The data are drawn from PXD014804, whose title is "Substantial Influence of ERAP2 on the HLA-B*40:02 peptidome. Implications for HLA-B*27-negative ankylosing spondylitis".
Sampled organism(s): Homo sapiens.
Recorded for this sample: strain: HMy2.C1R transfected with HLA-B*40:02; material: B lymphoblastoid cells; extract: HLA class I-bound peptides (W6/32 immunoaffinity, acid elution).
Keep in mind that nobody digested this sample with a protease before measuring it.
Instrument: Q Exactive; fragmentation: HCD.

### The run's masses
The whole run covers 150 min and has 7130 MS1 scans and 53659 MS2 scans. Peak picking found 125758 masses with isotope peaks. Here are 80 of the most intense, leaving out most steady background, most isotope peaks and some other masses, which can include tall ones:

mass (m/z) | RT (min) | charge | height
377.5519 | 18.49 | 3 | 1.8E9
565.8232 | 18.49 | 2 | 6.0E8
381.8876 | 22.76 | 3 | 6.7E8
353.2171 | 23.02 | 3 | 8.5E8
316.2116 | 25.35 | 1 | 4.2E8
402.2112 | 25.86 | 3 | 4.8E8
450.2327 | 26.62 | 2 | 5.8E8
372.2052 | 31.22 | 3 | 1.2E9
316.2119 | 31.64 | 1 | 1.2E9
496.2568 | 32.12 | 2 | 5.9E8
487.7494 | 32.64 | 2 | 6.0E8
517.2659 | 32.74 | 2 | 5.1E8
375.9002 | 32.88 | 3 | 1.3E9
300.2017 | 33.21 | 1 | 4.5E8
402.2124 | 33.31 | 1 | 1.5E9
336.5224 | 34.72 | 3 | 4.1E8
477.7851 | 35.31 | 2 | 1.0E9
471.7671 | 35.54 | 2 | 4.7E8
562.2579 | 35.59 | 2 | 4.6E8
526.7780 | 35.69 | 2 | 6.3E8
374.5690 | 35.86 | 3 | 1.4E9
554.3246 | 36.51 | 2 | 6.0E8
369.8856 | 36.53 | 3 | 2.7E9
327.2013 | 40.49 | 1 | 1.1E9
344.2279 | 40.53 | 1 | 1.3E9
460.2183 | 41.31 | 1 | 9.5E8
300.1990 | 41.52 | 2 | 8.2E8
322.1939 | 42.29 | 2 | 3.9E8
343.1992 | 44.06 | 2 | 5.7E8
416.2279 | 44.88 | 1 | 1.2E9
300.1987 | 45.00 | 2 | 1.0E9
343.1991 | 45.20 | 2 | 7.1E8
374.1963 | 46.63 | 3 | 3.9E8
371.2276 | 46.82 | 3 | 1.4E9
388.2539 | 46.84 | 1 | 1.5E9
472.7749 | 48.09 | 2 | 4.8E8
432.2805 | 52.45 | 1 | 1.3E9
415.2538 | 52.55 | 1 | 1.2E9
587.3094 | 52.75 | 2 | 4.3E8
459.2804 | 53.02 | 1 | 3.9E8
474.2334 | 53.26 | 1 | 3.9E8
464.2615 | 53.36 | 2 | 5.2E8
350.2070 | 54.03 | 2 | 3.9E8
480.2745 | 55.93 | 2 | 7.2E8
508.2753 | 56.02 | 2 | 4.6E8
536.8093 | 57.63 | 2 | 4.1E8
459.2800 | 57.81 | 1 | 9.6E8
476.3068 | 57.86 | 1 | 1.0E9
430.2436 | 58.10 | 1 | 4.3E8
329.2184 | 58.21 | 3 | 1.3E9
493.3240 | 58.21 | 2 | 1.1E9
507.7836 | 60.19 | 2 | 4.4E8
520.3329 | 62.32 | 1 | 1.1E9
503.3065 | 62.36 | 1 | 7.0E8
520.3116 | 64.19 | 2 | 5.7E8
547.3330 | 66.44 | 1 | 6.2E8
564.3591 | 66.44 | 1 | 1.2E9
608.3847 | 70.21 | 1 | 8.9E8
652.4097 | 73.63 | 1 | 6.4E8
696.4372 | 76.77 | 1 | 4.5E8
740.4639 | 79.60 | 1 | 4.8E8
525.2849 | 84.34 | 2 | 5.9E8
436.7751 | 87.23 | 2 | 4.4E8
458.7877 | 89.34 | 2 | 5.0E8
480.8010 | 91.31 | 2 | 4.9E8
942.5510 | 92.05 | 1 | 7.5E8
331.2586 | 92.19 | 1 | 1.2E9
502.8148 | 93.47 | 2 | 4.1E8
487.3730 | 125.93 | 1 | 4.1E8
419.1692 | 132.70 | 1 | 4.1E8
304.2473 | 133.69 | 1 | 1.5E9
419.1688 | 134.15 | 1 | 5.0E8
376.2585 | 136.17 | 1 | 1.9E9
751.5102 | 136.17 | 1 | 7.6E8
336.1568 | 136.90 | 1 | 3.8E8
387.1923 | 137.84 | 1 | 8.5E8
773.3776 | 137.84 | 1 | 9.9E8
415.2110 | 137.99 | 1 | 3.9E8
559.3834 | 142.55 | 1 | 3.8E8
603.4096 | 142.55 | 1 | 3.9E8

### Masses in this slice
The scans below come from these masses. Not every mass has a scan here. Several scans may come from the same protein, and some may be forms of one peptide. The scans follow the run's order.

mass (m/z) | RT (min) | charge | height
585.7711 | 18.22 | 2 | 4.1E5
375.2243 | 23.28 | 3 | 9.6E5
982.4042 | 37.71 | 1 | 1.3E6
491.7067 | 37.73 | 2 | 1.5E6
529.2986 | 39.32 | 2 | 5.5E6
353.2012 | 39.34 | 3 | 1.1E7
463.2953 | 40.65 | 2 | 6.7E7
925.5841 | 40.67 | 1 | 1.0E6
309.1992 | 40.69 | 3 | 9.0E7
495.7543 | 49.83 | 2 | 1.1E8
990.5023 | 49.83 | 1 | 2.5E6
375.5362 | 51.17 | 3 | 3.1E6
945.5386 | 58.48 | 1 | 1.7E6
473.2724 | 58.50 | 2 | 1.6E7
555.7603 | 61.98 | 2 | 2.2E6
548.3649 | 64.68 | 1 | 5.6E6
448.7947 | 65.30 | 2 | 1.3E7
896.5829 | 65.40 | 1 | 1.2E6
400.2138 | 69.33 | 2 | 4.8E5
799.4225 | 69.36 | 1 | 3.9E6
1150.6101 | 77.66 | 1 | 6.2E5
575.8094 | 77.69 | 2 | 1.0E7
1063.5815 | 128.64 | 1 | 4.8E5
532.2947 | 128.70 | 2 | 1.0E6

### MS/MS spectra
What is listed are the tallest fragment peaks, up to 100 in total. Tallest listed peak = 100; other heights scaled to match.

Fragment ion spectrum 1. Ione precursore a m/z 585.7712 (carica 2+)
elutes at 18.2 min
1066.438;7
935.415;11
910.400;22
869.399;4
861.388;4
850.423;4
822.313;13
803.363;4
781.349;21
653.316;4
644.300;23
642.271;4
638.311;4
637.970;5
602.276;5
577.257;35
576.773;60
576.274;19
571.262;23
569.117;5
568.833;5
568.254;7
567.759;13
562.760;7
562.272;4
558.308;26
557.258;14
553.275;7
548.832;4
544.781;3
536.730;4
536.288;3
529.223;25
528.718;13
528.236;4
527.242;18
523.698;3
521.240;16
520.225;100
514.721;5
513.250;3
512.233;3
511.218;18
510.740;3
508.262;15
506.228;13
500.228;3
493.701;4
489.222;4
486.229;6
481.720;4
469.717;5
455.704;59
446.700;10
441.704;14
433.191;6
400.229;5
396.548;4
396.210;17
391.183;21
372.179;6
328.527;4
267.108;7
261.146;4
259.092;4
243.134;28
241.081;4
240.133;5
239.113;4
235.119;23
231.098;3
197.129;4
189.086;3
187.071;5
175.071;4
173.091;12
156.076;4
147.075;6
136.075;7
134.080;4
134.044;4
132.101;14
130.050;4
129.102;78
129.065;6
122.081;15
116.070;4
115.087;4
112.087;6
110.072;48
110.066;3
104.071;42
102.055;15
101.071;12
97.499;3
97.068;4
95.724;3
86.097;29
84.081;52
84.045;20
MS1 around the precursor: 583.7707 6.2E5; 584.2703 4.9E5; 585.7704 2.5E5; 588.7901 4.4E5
Annotation:
y1	132.101
y2	261.146
y4	527.242
y5	642.271
b5	644.300
b6	781.349
b6++	391.183
b7	910.400
b7++	455.704
b8++	520.225
y2-H2O	243.134
y3-H2O	372.179
b2-H2O	240.133
b7-H2O++	446.700
b8-H2O++	511.218
p-H2O++	576.773
p-NH3++	577.257
int(EE-CO)	231.098
int(HE-CO)	239.113
int(EE-H2O)	241.081
int(EE)	259.092
int(HE)	267.108
immonium E-H2O	84.045
immonium K-NH3	84.081
immonium L/I	86.097
immonium E	102.055
immonium H	110.072
immonium R-NH3	112.087
Peptide call: KERDDHEEL, highly likely

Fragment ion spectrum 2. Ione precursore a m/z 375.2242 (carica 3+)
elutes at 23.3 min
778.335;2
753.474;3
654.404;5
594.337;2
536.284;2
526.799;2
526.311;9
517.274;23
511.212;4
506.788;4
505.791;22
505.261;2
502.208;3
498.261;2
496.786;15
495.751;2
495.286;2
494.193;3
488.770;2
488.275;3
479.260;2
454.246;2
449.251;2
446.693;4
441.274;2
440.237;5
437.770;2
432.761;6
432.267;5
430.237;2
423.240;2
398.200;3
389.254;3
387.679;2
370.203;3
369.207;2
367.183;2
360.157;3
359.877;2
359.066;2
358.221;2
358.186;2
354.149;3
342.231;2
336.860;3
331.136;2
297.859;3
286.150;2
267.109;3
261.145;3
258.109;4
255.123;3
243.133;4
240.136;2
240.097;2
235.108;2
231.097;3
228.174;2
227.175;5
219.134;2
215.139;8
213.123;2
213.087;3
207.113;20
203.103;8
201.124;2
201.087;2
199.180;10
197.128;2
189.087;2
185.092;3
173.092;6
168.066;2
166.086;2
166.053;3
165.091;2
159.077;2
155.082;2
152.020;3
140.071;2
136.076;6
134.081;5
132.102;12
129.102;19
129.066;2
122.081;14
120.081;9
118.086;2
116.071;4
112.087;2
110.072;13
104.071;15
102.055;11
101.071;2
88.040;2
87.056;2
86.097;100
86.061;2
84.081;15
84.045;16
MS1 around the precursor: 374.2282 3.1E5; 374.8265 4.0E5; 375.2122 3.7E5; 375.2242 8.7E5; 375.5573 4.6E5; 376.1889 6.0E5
Annotation:
y1	132.102
y3	389.254
y4	526.311
y5	654.404
y6	753.474
y7++	441.274
y8++	505.791
b2	243.133
b8++	496.786
y7-H2O++	432.267
y7-NH3++	432.761
b8-NH3++	488.275
a2	215.139
immonium E-H2O	84.045
immonium K-NH3	84.081
immonium L/I	86.097
immonium Q	101.071
immonium E	102.055
immonium H	110.072
immonium R-NH3	112.087
Peptide call: IEQVKHRTL, almost certain

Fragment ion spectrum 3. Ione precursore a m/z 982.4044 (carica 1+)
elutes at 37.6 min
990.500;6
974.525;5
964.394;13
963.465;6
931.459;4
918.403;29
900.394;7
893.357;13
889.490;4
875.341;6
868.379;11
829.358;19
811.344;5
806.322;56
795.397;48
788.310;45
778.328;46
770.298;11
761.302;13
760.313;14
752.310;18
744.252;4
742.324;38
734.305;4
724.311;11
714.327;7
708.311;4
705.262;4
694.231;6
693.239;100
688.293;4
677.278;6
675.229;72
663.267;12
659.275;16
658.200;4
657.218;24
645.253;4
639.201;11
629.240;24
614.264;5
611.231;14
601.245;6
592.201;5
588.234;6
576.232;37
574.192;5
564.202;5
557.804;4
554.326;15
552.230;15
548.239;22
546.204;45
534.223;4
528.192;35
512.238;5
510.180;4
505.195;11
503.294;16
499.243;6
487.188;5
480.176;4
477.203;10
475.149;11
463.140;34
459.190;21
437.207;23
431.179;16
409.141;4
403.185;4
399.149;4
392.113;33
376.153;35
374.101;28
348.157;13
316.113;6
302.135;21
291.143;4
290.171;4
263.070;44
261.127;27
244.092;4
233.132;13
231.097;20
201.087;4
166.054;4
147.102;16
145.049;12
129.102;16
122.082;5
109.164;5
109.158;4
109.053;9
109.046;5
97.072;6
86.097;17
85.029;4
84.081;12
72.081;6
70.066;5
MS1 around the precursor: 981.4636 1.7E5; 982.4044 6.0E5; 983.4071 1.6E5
Annotation:
y3	290.171
y4	437.207
y5	552.230
y7	752.310
b2	231.097
b3	302.135
b4	431.179
b5	546.204
b6	693.239
b7	806.322
b8	893.357
y5-H2O	534.223
y6-H2O	663.267
y7-H2O	734.305
b5-H2O	528.192
b6-CH4SO	629.240
b6-H2O	675.229
b7-CH4SO	742.324
b7-H2O	788.310
b8-CH4SO	829.358
b8-H2O	875.341
a4	403.185
a7	778.328
p-CH4SO	918.403
p-H2O	964.394
int(AED)	316.113
int(M(ox)IS)	348.157
int(EDM(ox)-H2O)	374.101
int(DM(ox)I)	376.153
int(EDM(ox))	392.113
int(EDM(ox)I)	505.195
immonium L/I	86.097
Peptide call: TEAEDM(ox)ISA, almost certain

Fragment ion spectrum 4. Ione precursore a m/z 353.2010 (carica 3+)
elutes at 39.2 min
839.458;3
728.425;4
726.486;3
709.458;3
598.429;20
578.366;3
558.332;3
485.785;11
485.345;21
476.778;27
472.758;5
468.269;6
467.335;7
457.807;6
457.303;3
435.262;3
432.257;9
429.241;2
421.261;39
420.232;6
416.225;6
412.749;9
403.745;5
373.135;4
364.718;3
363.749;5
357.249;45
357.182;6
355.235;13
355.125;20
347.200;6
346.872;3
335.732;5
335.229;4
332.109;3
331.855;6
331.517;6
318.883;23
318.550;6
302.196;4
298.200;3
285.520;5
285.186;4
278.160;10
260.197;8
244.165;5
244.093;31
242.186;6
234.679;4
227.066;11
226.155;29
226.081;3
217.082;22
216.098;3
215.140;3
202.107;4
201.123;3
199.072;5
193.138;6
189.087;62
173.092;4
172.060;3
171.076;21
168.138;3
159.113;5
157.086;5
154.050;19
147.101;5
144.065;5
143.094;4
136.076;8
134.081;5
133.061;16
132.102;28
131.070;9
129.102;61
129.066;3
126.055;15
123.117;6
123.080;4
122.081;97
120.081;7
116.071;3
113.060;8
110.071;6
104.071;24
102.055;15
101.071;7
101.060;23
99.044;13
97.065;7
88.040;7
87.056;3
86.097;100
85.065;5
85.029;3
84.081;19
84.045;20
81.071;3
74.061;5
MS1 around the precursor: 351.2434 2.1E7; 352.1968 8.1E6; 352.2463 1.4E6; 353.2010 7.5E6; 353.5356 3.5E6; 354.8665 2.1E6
Annotation:
y1	132.102
y2	260.197
y3	357.249
y4	485.345
y5	598.429
y6	726.486
y6++	363.749
y7++	421.261
y8++	485.785
b2	217.082
b3	332.109
y2-H2O	242.186
y4-H2O	467.335
y6-NH3	709.458
y6-NH3++	355.235
y7-NH3++	412.749
y8-H2O++	476.778
b2-H2O	199.072
a2	189.087
p-H2O+++	347.200
int(EDQ-H2O)	355.125
int(EDQ)	373.135
immonium E-H2O	84.045
immonium K-NH3	84.081
immonium L/I	86.097
immonium D	88.040
immonium Q	101.071
immonium E	102.055
Peptide call: SEDQLKPKL, almost certain

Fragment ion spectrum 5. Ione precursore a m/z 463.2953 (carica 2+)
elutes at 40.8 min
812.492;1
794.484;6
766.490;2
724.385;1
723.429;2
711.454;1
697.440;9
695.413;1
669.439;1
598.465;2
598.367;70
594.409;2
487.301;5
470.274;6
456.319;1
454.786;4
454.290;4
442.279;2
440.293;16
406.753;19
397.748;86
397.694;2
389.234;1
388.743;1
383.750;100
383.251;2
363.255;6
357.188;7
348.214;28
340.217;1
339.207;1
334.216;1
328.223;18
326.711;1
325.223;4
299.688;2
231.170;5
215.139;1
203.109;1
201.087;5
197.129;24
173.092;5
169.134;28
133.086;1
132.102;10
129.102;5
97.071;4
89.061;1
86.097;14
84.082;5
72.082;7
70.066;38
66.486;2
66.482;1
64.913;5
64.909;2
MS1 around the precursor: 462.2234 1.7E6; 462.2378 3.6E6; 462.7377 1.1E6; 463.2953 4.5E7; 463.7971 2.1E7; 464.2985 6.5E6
Annotation:
y1	132.102
y2	231.170
y3	328.223
y4	456.319
y6++	363.255
b2	201.087
b3	357.188
b4	470.274
b5	598.367
b5++	299.688
b6++	348.214
b7	794.484
b7++	397.748
b6-H2O++	339.207
b7-H2O++	388.743
b7-NH3++	389.234
a2	173.092
a4	442.279
a7	766.490
p-H2O++	454.290
p-NH3++	454.786
int(PV-CO)	169.134
int(PV)	197.129
int(KPV)	325.223
immonium P	70.066
immonium V	72.082
immonium K-NH3	84.082
immonium L/I	86.097
Peptide call: AERIKPVL, almost certain

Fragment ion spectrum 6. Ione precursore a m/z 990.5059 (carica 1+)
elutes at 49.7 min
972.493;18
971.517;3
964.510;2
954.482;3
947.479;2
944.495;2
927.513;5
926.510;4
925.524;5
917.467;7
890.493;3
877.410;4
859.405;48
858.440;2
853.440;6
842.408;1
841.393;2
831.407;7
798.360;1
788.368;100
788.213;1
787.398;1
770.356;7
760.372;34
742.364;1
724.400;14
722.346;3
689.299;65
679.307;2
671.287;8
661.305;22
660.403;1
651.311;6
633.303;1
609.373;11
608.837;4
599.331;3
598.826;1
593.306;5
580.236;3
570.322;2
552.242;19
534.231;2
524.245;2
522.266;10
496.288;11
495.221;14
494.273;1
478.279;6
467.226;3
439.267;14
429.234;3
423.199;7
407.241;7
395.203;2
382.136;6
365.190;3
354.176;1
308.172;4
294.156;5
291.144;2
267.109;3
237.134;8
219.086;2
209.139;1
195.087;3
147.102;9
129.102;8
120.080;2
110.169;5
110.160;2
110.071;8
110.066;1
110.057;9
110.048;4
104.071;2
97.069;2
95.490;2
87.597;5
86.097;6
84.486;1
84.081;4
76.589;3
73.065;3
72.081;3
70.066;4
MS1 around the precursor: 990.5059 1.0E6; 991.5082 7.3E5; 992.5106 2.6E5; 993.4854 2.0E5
Annotation:
y4	439.267
y5	496.288
y6	609.373
y7	724.400
y8	853.440
b2	267.109
b3	382.136
b4	495.221
b5	552.242
b6	689.299
b7	788.368
b8	859.405
b5-H2O	534.231
b6-H2O	671.287
b7-H2O	770.356
b8-H2O	841.393
a4	467.226
a5	524.245
a6	661.305
a7	760.372
a8	831.407
p-H2O	972.493
int(GH)	195.087
int(HV-CO)	209.139
int(HV)	237.134
int(GHV)	294.156
int(LGH)	308.172
int(LGHV)	407.241
int(DLGH)	423.199
immonium V	72.081
immonium L/I	86.097
immonium H	110.071
Peptide call: HEDLGHVAL, almost certain

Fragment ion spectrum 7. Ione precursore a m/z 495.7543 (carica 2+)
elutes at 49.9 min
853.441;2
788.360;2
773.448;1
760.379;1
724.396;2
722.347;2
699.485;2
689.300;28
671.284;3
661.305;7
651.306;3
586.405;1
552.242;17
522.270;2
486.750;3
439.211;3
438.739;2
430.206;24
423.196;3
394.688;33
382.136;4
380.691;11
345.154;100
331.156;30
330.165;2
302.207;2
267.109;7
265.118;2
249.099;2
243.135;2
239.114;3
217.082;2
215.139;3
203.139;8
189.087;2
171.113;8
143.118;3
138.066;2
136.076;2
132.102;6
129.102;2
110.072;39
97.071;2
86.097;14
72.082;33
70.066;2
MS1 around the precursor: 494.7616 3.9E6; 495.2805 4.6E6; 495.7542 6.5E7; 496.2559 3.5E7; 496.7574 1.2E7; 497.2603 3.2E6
The same neutral mass as scan 6, at another charge and at about the same time. Shared peaks include scan 6's b2, b3, b5, b6, y7 and y8.
Annotation:
y1	132.102
y2	203.139
y3	302.207
y7	724.396
y8	853.441
b2	267.109
b3	382.136
b5	552.242
b6	689.300
b6++	345.154
b7++	394.688
b8++	430.206
b2-H2O	249.099
b6-H2O	671.284
a2	239.114
a6	661.305
p-H2O++	486.750
int(LG-CO)	143.118
int(LG)	171.113
int(DLGH)	423.196
immonium V	72.082
immonium L/I	86.097
immonium H	110.072
Peptide call: HEDLGHVAL, almost certain

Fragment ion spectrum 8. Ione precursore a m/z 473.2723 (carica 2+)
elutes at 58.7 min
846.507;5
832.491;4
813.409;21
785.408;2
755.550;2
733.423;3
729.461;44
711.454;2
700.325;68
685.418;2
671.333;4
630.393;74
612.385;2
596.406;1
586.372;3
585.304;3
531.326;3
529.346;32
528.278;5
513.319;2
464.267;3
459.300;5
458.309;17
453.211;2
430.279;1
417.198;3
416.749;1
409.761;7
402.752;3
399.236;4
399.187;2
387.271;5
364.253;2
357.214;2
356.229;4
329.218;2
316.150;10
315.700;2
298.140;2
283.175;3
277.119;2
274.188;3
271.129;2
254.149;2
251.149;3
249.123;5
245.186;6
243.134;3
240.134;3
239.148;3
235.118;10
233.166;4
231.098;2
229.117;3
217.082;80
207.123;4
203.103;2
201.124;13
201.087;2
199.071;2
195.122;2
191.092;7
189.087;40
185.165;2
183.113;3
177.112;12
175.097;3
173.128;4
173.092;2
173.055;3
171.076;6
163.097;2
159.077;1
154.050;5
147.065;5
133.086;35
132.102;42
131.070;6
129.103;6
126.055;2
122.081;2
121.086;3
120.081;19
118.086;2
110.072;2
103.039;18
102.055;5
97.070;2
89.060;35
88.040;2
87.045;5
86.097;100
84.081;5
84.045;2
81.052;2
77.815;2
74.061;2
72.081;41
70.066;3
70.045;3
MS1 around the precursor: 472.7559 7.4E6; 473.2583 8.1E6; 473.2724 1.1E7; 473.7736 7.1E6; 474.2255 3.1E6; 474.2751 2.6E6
Annotation:
y1	118.086
y2	274.188
y3	387.271
y4	458.309
y5	529.346
y6	630.393
y6++	315.700
y7	729.461
b2	217.082
b3	316.150
b4	417.198
y6-H2O	612.385
y7-H2O	711.454
y7-H2O++	356.229
b2-H2O	199.071
b3-H2O	298.140
b4-H2O	399.187
a2	189.087
p-H2O++	464.267
int(TA)	173.092
int(VT-CO)	173.128
int(VT-H2O)	183.113
int(VT)	201.124
int(EV)	229.117
int(TAAL)	357.214
immonium V	72.081
immonium T	74.061
immonium E-H2O	84.045
immonium L/I	86.097
immonium E	102.055
Peptide call: SEVTAALRV, almost certain

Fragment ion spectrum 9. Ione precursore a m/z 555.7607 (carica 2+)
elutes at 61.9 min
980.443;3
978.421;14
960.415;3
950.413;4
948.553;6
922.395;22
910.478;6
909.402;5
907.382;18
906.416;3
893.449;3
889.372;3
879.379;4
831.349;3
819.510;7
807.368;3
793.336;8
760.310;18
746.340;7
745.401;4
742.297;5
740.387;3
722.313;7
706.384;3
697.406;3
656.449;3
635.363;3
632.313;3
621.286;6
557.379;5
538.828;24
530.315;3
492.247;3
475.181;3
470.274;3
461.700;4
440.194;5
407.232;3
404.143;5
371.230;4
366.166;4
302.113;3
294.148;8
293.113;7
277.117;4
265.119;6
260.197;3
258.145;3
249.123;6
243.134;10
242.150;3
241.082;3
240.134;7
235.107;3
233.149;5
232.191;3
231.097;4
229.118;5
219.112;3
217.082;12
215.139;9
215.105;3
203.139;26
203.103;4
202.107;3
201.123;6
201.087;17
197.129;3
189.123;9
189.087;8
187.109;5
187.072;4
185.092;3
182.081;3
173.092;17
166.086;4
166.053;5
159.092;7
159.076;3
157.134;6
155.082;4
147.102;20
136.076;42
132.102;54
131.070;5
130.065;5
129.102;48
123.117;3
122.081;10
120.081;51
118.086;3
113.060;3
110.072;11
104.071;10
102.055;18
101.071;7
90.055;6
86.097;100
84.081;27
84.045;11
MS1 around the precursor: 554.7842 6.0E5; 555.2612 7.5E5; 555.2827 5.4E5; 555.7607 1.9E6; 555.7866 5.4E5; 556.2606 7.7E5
Annotation:
y1	90.055
y2	189.123
b2	201.087
b4	492.247
b5	621.286
b6	807.368
b7	922.395
b7++	461.700
a2	173.092
immonium E-H2O	84.045
immonium K-NH3	84.081
immonium E	102.055
immonium Y	136.076
immonium W	159.092
Peptide call: AEKYEWDVA, highly likely

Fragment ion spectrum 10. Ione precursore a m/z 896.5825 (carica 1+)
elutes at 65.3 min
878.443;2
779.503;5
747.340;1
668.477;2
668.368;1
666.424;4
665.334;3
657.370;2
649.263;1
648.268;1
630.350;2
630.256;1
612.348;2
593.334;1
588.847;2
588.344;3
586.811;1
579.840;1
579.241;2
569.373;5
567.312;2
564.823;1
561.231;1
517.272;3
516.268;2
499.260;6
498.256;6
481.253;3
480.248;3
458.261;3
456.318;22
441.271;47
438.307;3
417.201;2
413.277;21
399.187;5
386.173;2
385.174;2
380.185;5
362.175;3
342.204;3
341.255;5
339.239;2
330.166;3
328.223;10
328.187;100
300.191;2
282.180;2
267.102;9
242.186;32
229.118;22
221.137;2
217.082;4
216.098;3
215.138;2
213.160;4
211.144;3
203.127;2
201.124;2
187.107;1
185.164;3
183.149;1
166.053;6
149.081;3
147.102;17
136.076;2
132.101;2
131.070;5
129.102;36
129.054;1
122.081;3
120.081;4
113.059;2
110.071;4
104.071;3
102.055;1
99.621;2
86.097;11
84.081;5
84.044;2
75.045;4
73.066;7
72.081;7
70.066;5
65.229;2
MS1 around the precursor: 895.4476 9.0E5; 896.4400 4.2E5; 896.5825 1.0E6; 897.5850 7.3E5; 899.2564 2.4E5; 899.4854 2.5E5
Annotation:
y3	328.223
y4	456.318
y6	668.477
b2	229.118
b3	328.187
b4	441.271
b6	666.424
b7	779.503
y2-H2O	213.160
y4-H2O	438.307
a2	201.124
a3	300.191
a4	413.277
int(PL-CO)	183.149
int(PL)	211.144
int(IK)	242.186
int(IKP)	339.239
int(VIK)	341.255
int(EVI)	342.204
immonium P	70.066
immonium V	72.081
immonium E-H2O	84.044
immonium K-NH3	84.081
immonium L/I	86.097
immonium E	102.055
Peptide call: VEVIKPLV, almost certain

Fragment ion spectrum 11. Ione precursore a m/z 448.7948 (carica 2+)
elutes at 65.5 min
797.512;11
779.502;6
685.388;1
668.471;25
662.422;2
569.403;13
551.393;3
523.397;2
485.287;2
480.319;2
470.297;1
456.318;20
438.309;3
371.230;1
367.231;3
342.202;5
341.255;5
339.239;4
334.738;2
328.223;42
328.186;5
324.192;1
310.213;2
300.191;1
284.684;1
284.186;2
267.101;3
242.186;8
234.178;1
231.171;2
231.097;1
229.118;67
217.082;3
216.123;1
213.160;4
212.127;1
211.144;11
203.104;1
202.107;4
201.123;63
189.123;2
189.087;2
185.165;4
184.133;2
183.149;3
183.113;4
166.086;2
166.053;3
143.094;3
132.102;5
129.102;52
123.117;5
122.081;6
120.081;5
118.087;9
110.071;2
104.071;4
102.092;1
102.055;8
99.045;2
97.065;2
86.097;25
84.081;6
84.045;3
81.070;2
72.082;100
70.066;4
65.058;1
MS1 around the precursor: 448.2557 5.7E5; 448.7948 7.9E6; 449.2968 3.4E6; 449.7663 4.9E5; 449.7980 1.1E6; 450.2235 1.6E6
The same neutral mass as scan 10, in a different charge state and at about the same time. Recurring here: scan 10's b2, b3, b7, y3, y4 and y6.
Annotation:
y1	118.087
y2	231.171
y3	328.223
y4	456.318
y5	569.403
y6	668.471
y6++	334.738
y7	797.512
b2	229.118
b3	328.186
b7	779.502
y2-H2O	213.160
y3-H2O	310.213
y4-H2O	438.309
a2	201.123
a3	300.191
int(PL-CO)	183.149
int(PL)	211.144
int(IK)	242.186
int(EVI-H2O)	324.192
int(IKP)	339.239
int(VIK)	341.255
int(EVI)	342.202
int(EVIK)	470.297
immonium P	70.066
immonium V	72.082
immonium E-H2O	84.045
immonium K-NH3	84.081
immonium L/I	86.097
immonium E	102.055
Peptide call: VEVIKPLV, almost certain

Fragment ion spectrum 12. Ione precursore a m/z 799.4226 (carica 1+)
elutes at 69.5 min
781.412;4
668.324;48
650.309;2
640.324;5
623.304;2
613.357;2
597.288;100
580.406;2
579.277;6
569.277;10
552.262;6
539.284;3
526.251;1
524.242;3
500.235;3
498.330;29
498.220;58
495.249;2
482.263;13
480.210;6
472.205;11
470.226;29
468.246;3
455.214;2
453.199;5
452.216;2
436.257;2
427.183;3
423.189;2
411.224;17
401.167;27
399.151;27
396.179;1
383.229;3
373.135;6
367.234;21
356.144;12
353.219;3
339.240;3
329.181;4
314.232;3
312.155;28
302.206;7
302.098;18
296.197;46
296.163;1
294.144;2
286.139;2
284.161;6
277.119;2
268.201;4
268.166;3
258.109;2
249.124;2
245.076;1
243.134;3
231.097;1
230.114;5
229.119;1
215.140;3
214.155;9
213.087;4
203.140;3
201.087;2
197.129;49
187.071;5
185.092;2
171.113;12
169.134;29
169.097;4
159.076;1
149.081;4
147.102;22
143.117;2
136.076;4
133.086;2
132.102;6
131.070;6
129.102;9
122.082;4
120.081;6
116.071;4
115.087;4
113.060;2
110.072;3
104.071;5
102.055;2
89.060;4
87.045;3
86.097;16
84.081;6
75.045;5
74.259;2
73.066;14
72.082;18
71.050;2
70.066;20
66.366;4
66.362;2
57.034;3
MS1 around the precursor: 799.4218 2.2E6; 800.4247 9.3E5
Annotation:
y1	132.102
y2	203.140
y3	302.206
y5	498.330
y6	613.357
b2	187.071
b3	302.098
b4	399.151
b5	498.220
b6	597.288
b7	668.324
b5-H2O	480.210
b6-H2O	579.277
b7-H2O	650.309
a2	159.076
a5	470.226
p-H2O	781.412
int(VA-CO)	143.117
int(PV-CO)	169.134
int(VA)	171.113
int(DP-CO)	185.092
int(PV)	197.129
int(DP)	213.087
int(ED)	245.076
int(PVV)	296.197
int(DPV)	312.155
int(PVVA)	367.234
int(DPVV)	411.224
immonium P	70.066
immonium V	72.082
immonium L/I	86.097
immonium E	102.055
Peptide call: GEDPVVAL, almost certain

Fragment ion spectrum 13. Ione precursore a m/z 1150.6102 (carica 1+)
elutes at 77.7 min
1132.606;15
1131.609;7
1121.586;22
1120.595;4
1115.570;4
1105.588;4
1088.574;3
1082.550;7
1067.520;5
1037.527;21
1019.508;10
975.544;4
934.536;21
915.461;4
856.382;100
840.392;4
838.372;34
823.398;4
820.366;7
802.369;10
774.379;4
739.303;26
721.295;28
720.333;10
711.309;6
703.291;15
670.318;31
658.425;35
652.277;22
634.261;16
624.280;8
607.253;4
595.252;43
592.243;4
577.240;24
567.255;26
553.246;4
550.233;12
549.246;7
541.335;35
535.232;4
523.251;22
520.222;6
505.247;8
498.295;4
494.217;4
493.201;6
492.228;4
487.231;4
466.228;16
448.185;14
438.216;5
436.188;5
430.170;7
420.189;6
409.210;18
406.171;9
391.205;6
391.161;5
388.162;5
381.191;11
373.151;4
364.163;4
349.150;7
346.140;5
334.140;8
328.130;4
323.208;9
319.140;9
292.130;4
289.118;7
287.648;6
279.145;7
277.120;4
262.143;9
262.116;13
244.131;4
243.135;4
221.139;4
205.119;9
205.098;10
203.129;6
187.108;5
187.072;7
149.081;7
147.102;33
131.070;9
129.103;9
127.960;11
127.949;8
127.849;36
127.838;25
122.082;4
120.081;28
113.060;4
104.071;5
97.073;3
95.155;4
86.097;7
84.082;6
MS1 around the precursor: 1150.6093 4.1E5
Annotation:
y6	658.425
y8	934.536
b6	720.333
b9	1019.508
b7-NH3	802.369
b8-NH3	915.461
p-H2O	1132.606
immonium L/I	86.097
immonium F	120.081
Peptide call: SEFEARVISL, highly likely

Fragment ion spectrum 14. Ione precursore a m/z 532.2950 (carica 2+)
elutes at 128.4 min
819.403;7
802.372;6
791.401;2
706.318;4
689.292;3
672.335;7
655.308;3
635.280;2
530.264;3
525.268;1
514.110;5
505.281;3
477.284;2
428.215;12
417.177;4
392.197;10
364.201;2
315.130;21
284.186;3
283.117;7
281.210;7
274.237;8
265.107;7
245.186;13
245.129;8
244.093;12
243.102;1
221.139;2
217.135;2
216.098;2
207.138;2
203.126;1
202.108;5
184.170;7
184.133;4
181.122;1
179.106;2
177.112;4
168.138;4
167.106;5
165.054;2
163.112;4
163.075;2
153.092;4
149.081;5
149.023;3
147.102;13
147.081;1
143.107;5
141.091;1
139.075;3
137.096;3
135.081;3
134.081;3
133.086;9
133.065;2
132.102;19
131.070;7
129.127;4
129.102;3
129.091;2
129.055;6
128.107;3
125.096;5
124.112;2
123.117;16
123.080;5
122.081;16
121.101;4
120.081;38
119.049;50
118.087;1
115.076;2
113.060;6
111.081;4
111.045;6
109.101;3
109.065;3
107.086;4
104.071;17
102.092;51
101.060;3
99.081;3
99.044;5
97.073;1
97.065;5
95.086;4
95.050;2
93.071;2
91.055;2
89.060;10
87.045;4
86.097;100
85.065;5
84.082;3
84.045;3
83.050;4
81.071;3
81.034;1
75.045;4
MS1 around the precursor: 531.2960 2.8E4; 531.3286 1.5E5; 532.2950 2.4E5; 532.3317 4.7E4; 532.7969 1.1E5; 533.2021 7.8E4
Annotation:
y1	132.102
y2	245.186
b2	244.093
b3	315.130
b4	428.215
b5	525.268
b6	672.335
b7	819.403
b6-NH3	655.308
b7-NH3	802.372
a2	216.098
int(PFF)	392.197
int(LPFF)	505.281
immonium E-H2O	84.045
immonium L/I	86.097
immonium F	120.081
Peptide call: NEALPFFLL, almost certain

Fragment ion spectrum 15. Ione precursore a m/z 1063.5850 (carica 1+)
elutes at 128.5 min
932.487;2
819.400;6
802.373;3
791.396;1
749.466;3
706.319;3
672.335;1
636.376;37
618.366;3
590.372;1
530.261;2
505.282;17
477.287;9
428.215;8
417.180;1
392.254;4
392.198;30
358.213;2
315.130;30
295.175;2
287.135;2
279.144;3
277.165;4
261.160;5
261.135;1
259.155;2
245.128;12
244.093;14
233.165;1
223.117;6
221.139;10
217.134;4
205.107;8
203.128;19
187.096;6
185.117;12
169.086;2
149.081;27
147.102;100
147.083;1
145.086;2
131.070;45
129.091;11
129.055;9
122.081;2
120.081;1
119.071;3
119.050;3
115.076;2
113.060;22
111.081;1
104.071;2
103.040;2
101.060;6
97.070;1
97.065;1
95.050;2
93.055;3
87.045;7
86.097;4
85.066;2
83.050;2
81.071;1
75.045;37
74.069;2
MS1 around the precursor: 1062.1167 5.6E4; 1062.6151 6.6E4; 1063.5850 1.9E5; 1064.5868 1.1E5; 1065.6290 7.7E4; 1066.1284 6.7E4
The same neutral mass as scan 14, in a different charge state and at about the same time. The peaks in common include scan 14's b2, b3, b4, b6 and b7.
Annotation:
y3	392.254
y5	636.376
y6	749.466
b2	244.093
b3	315.130
b4	428.215
b6	672.335
b7	819.400
b8	932.487
b7-NH3	802.373
a3	287.135
immonium L/I	86.097
immonium F	120.081
Peptide call: NEALPFFLL, almost certain

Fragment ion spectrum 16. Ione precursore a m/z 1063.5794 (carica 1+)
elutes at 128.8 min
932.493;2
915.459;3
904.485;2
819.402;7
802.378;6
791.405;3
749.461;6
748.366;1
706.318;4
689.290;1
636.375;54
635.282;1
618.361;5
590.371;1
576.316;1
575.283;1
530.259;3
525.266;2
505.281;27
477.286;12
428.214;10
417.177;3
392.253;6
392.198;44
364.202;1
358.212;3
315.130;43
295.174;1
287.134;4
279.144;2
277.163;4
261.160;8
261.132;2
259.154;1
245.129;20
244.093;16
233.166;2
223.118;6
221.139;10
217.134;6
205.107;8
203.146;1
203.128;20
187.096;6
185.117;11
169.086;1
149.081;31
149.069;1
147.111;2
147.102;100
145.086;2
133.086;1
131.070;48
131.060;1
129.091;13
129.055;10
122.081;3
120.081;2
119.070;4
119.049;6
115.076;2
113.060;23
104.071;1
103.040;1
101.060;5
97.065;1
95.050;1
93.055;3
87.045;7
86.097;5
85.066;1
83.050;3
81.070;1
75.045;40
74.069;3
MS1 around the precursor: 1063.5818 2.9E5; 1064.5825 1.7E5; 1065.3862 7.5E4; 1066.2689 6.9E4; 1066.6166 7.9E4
Same neutral mass as scan 14, in a different charge state and at about the same time. The peaks in common include scan 14's b2, b3, b4, b5 and b7.
Annotation:
y3	392.253
y5	636.375
y6	749.461
b2	244.093
b3	315.130
b4	428.214
b5	525.266
b7	819.402
b8	932.493
b7-NH3	802.378
b8-NH3	915.459
a3	287.134
a7	791.405
int(LPF)	358.212
int(PFF)	392.198
int(LPFF)	505.281
immonium L/I	86.097
immonium F	120.081
Peptide call: NEALPFFLL, almost certain

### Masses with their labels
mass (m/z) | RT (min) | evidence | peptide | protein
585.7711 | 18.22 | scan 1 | KERDDHEEL | HERC2
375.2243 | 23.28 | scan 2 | IEQVKHRTL | HERC2 (or a close relative)
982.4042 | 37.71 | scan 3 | TEAEDM(ox)ISA | BAZ1B
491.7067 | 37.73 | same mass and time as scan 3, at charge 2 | TEAEDM(ox)ISA | BAZ1B
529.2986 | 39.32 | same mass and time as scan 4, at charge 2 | SEDQLKPKL | HERC2
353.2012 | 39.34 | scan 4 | SEDQLKPKL | HERC2
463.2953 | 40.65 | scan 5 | AERIKPVL | EEF2
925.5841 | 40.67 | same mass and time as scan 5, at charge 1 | AERIKPVL | EEF2
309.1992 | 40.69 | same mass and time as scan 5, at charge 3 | AERIKPVL | EEF2
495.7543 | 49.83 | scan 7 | HEDLGHVAL | HERC2 (or a close relative)
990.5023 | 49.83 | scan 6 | HEDLGHVAL | HERC2 (or a close relative)
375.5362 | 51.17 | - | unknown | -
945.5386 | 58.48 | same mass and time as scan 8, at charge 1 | SEVTAALRV | EEF2
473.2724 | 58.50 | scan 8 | SEVTAALRV | EEF2
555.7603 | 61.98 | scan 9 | AEKYEWDVA | EEF2
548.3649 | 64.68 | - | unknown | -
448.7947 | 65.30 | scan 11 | VEVIKPLV | HMGCR
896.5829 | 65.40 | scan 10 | VEVIKPLV | HMGCR
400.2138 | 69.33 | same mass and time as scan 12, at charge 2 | GEDPVVAL | HERC2
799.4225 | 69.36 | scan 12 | GEDPVVAL | HERC2
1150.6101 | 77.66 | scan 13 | SEFEARVISL | BAZ1B
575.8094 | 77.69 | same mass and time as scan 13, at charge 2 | SEFEARVISL | BAZ1B
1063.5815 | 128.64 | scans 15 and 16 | NEALPFFLL | HMGCR
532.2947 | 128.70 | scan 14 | NEALPFFLL | HMGCR

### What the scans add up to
- Scans 1, 2, 4, 6, 7 and 12: 5 peptides of E3 ubiquitin-protein ligase HERC2 (HERC2, O95714). These scans cover residues 1178-1186, 1254-1261, 1447-1455, 1465-1473 and 4128-4136 of its 4834 residues. 2 of the peptides could also come from a close relative.
- Scans 3 and 13: 2 peptides of Tyrosine-protein kinase BAZ1B (BAZ1B, Q9UIG0). These scans cover residues 833-841 and 1078-1087 of its 1483 residues.
- Scans 5, 8 and 9: 3 peptides of Elongation factor 2 (EEF2, P13639). These scans cover residues 113-121, 148-155 and 636-644 of its 858 residues.
- Scans 10, 11, 14, 15 and 16: 2 peptides of 3-hydroxy-3-methylglutaryl-coenzyme A reductase (HMGCR, P04035). These scans cover residues 122-130 and 397-404 of its 888 residues.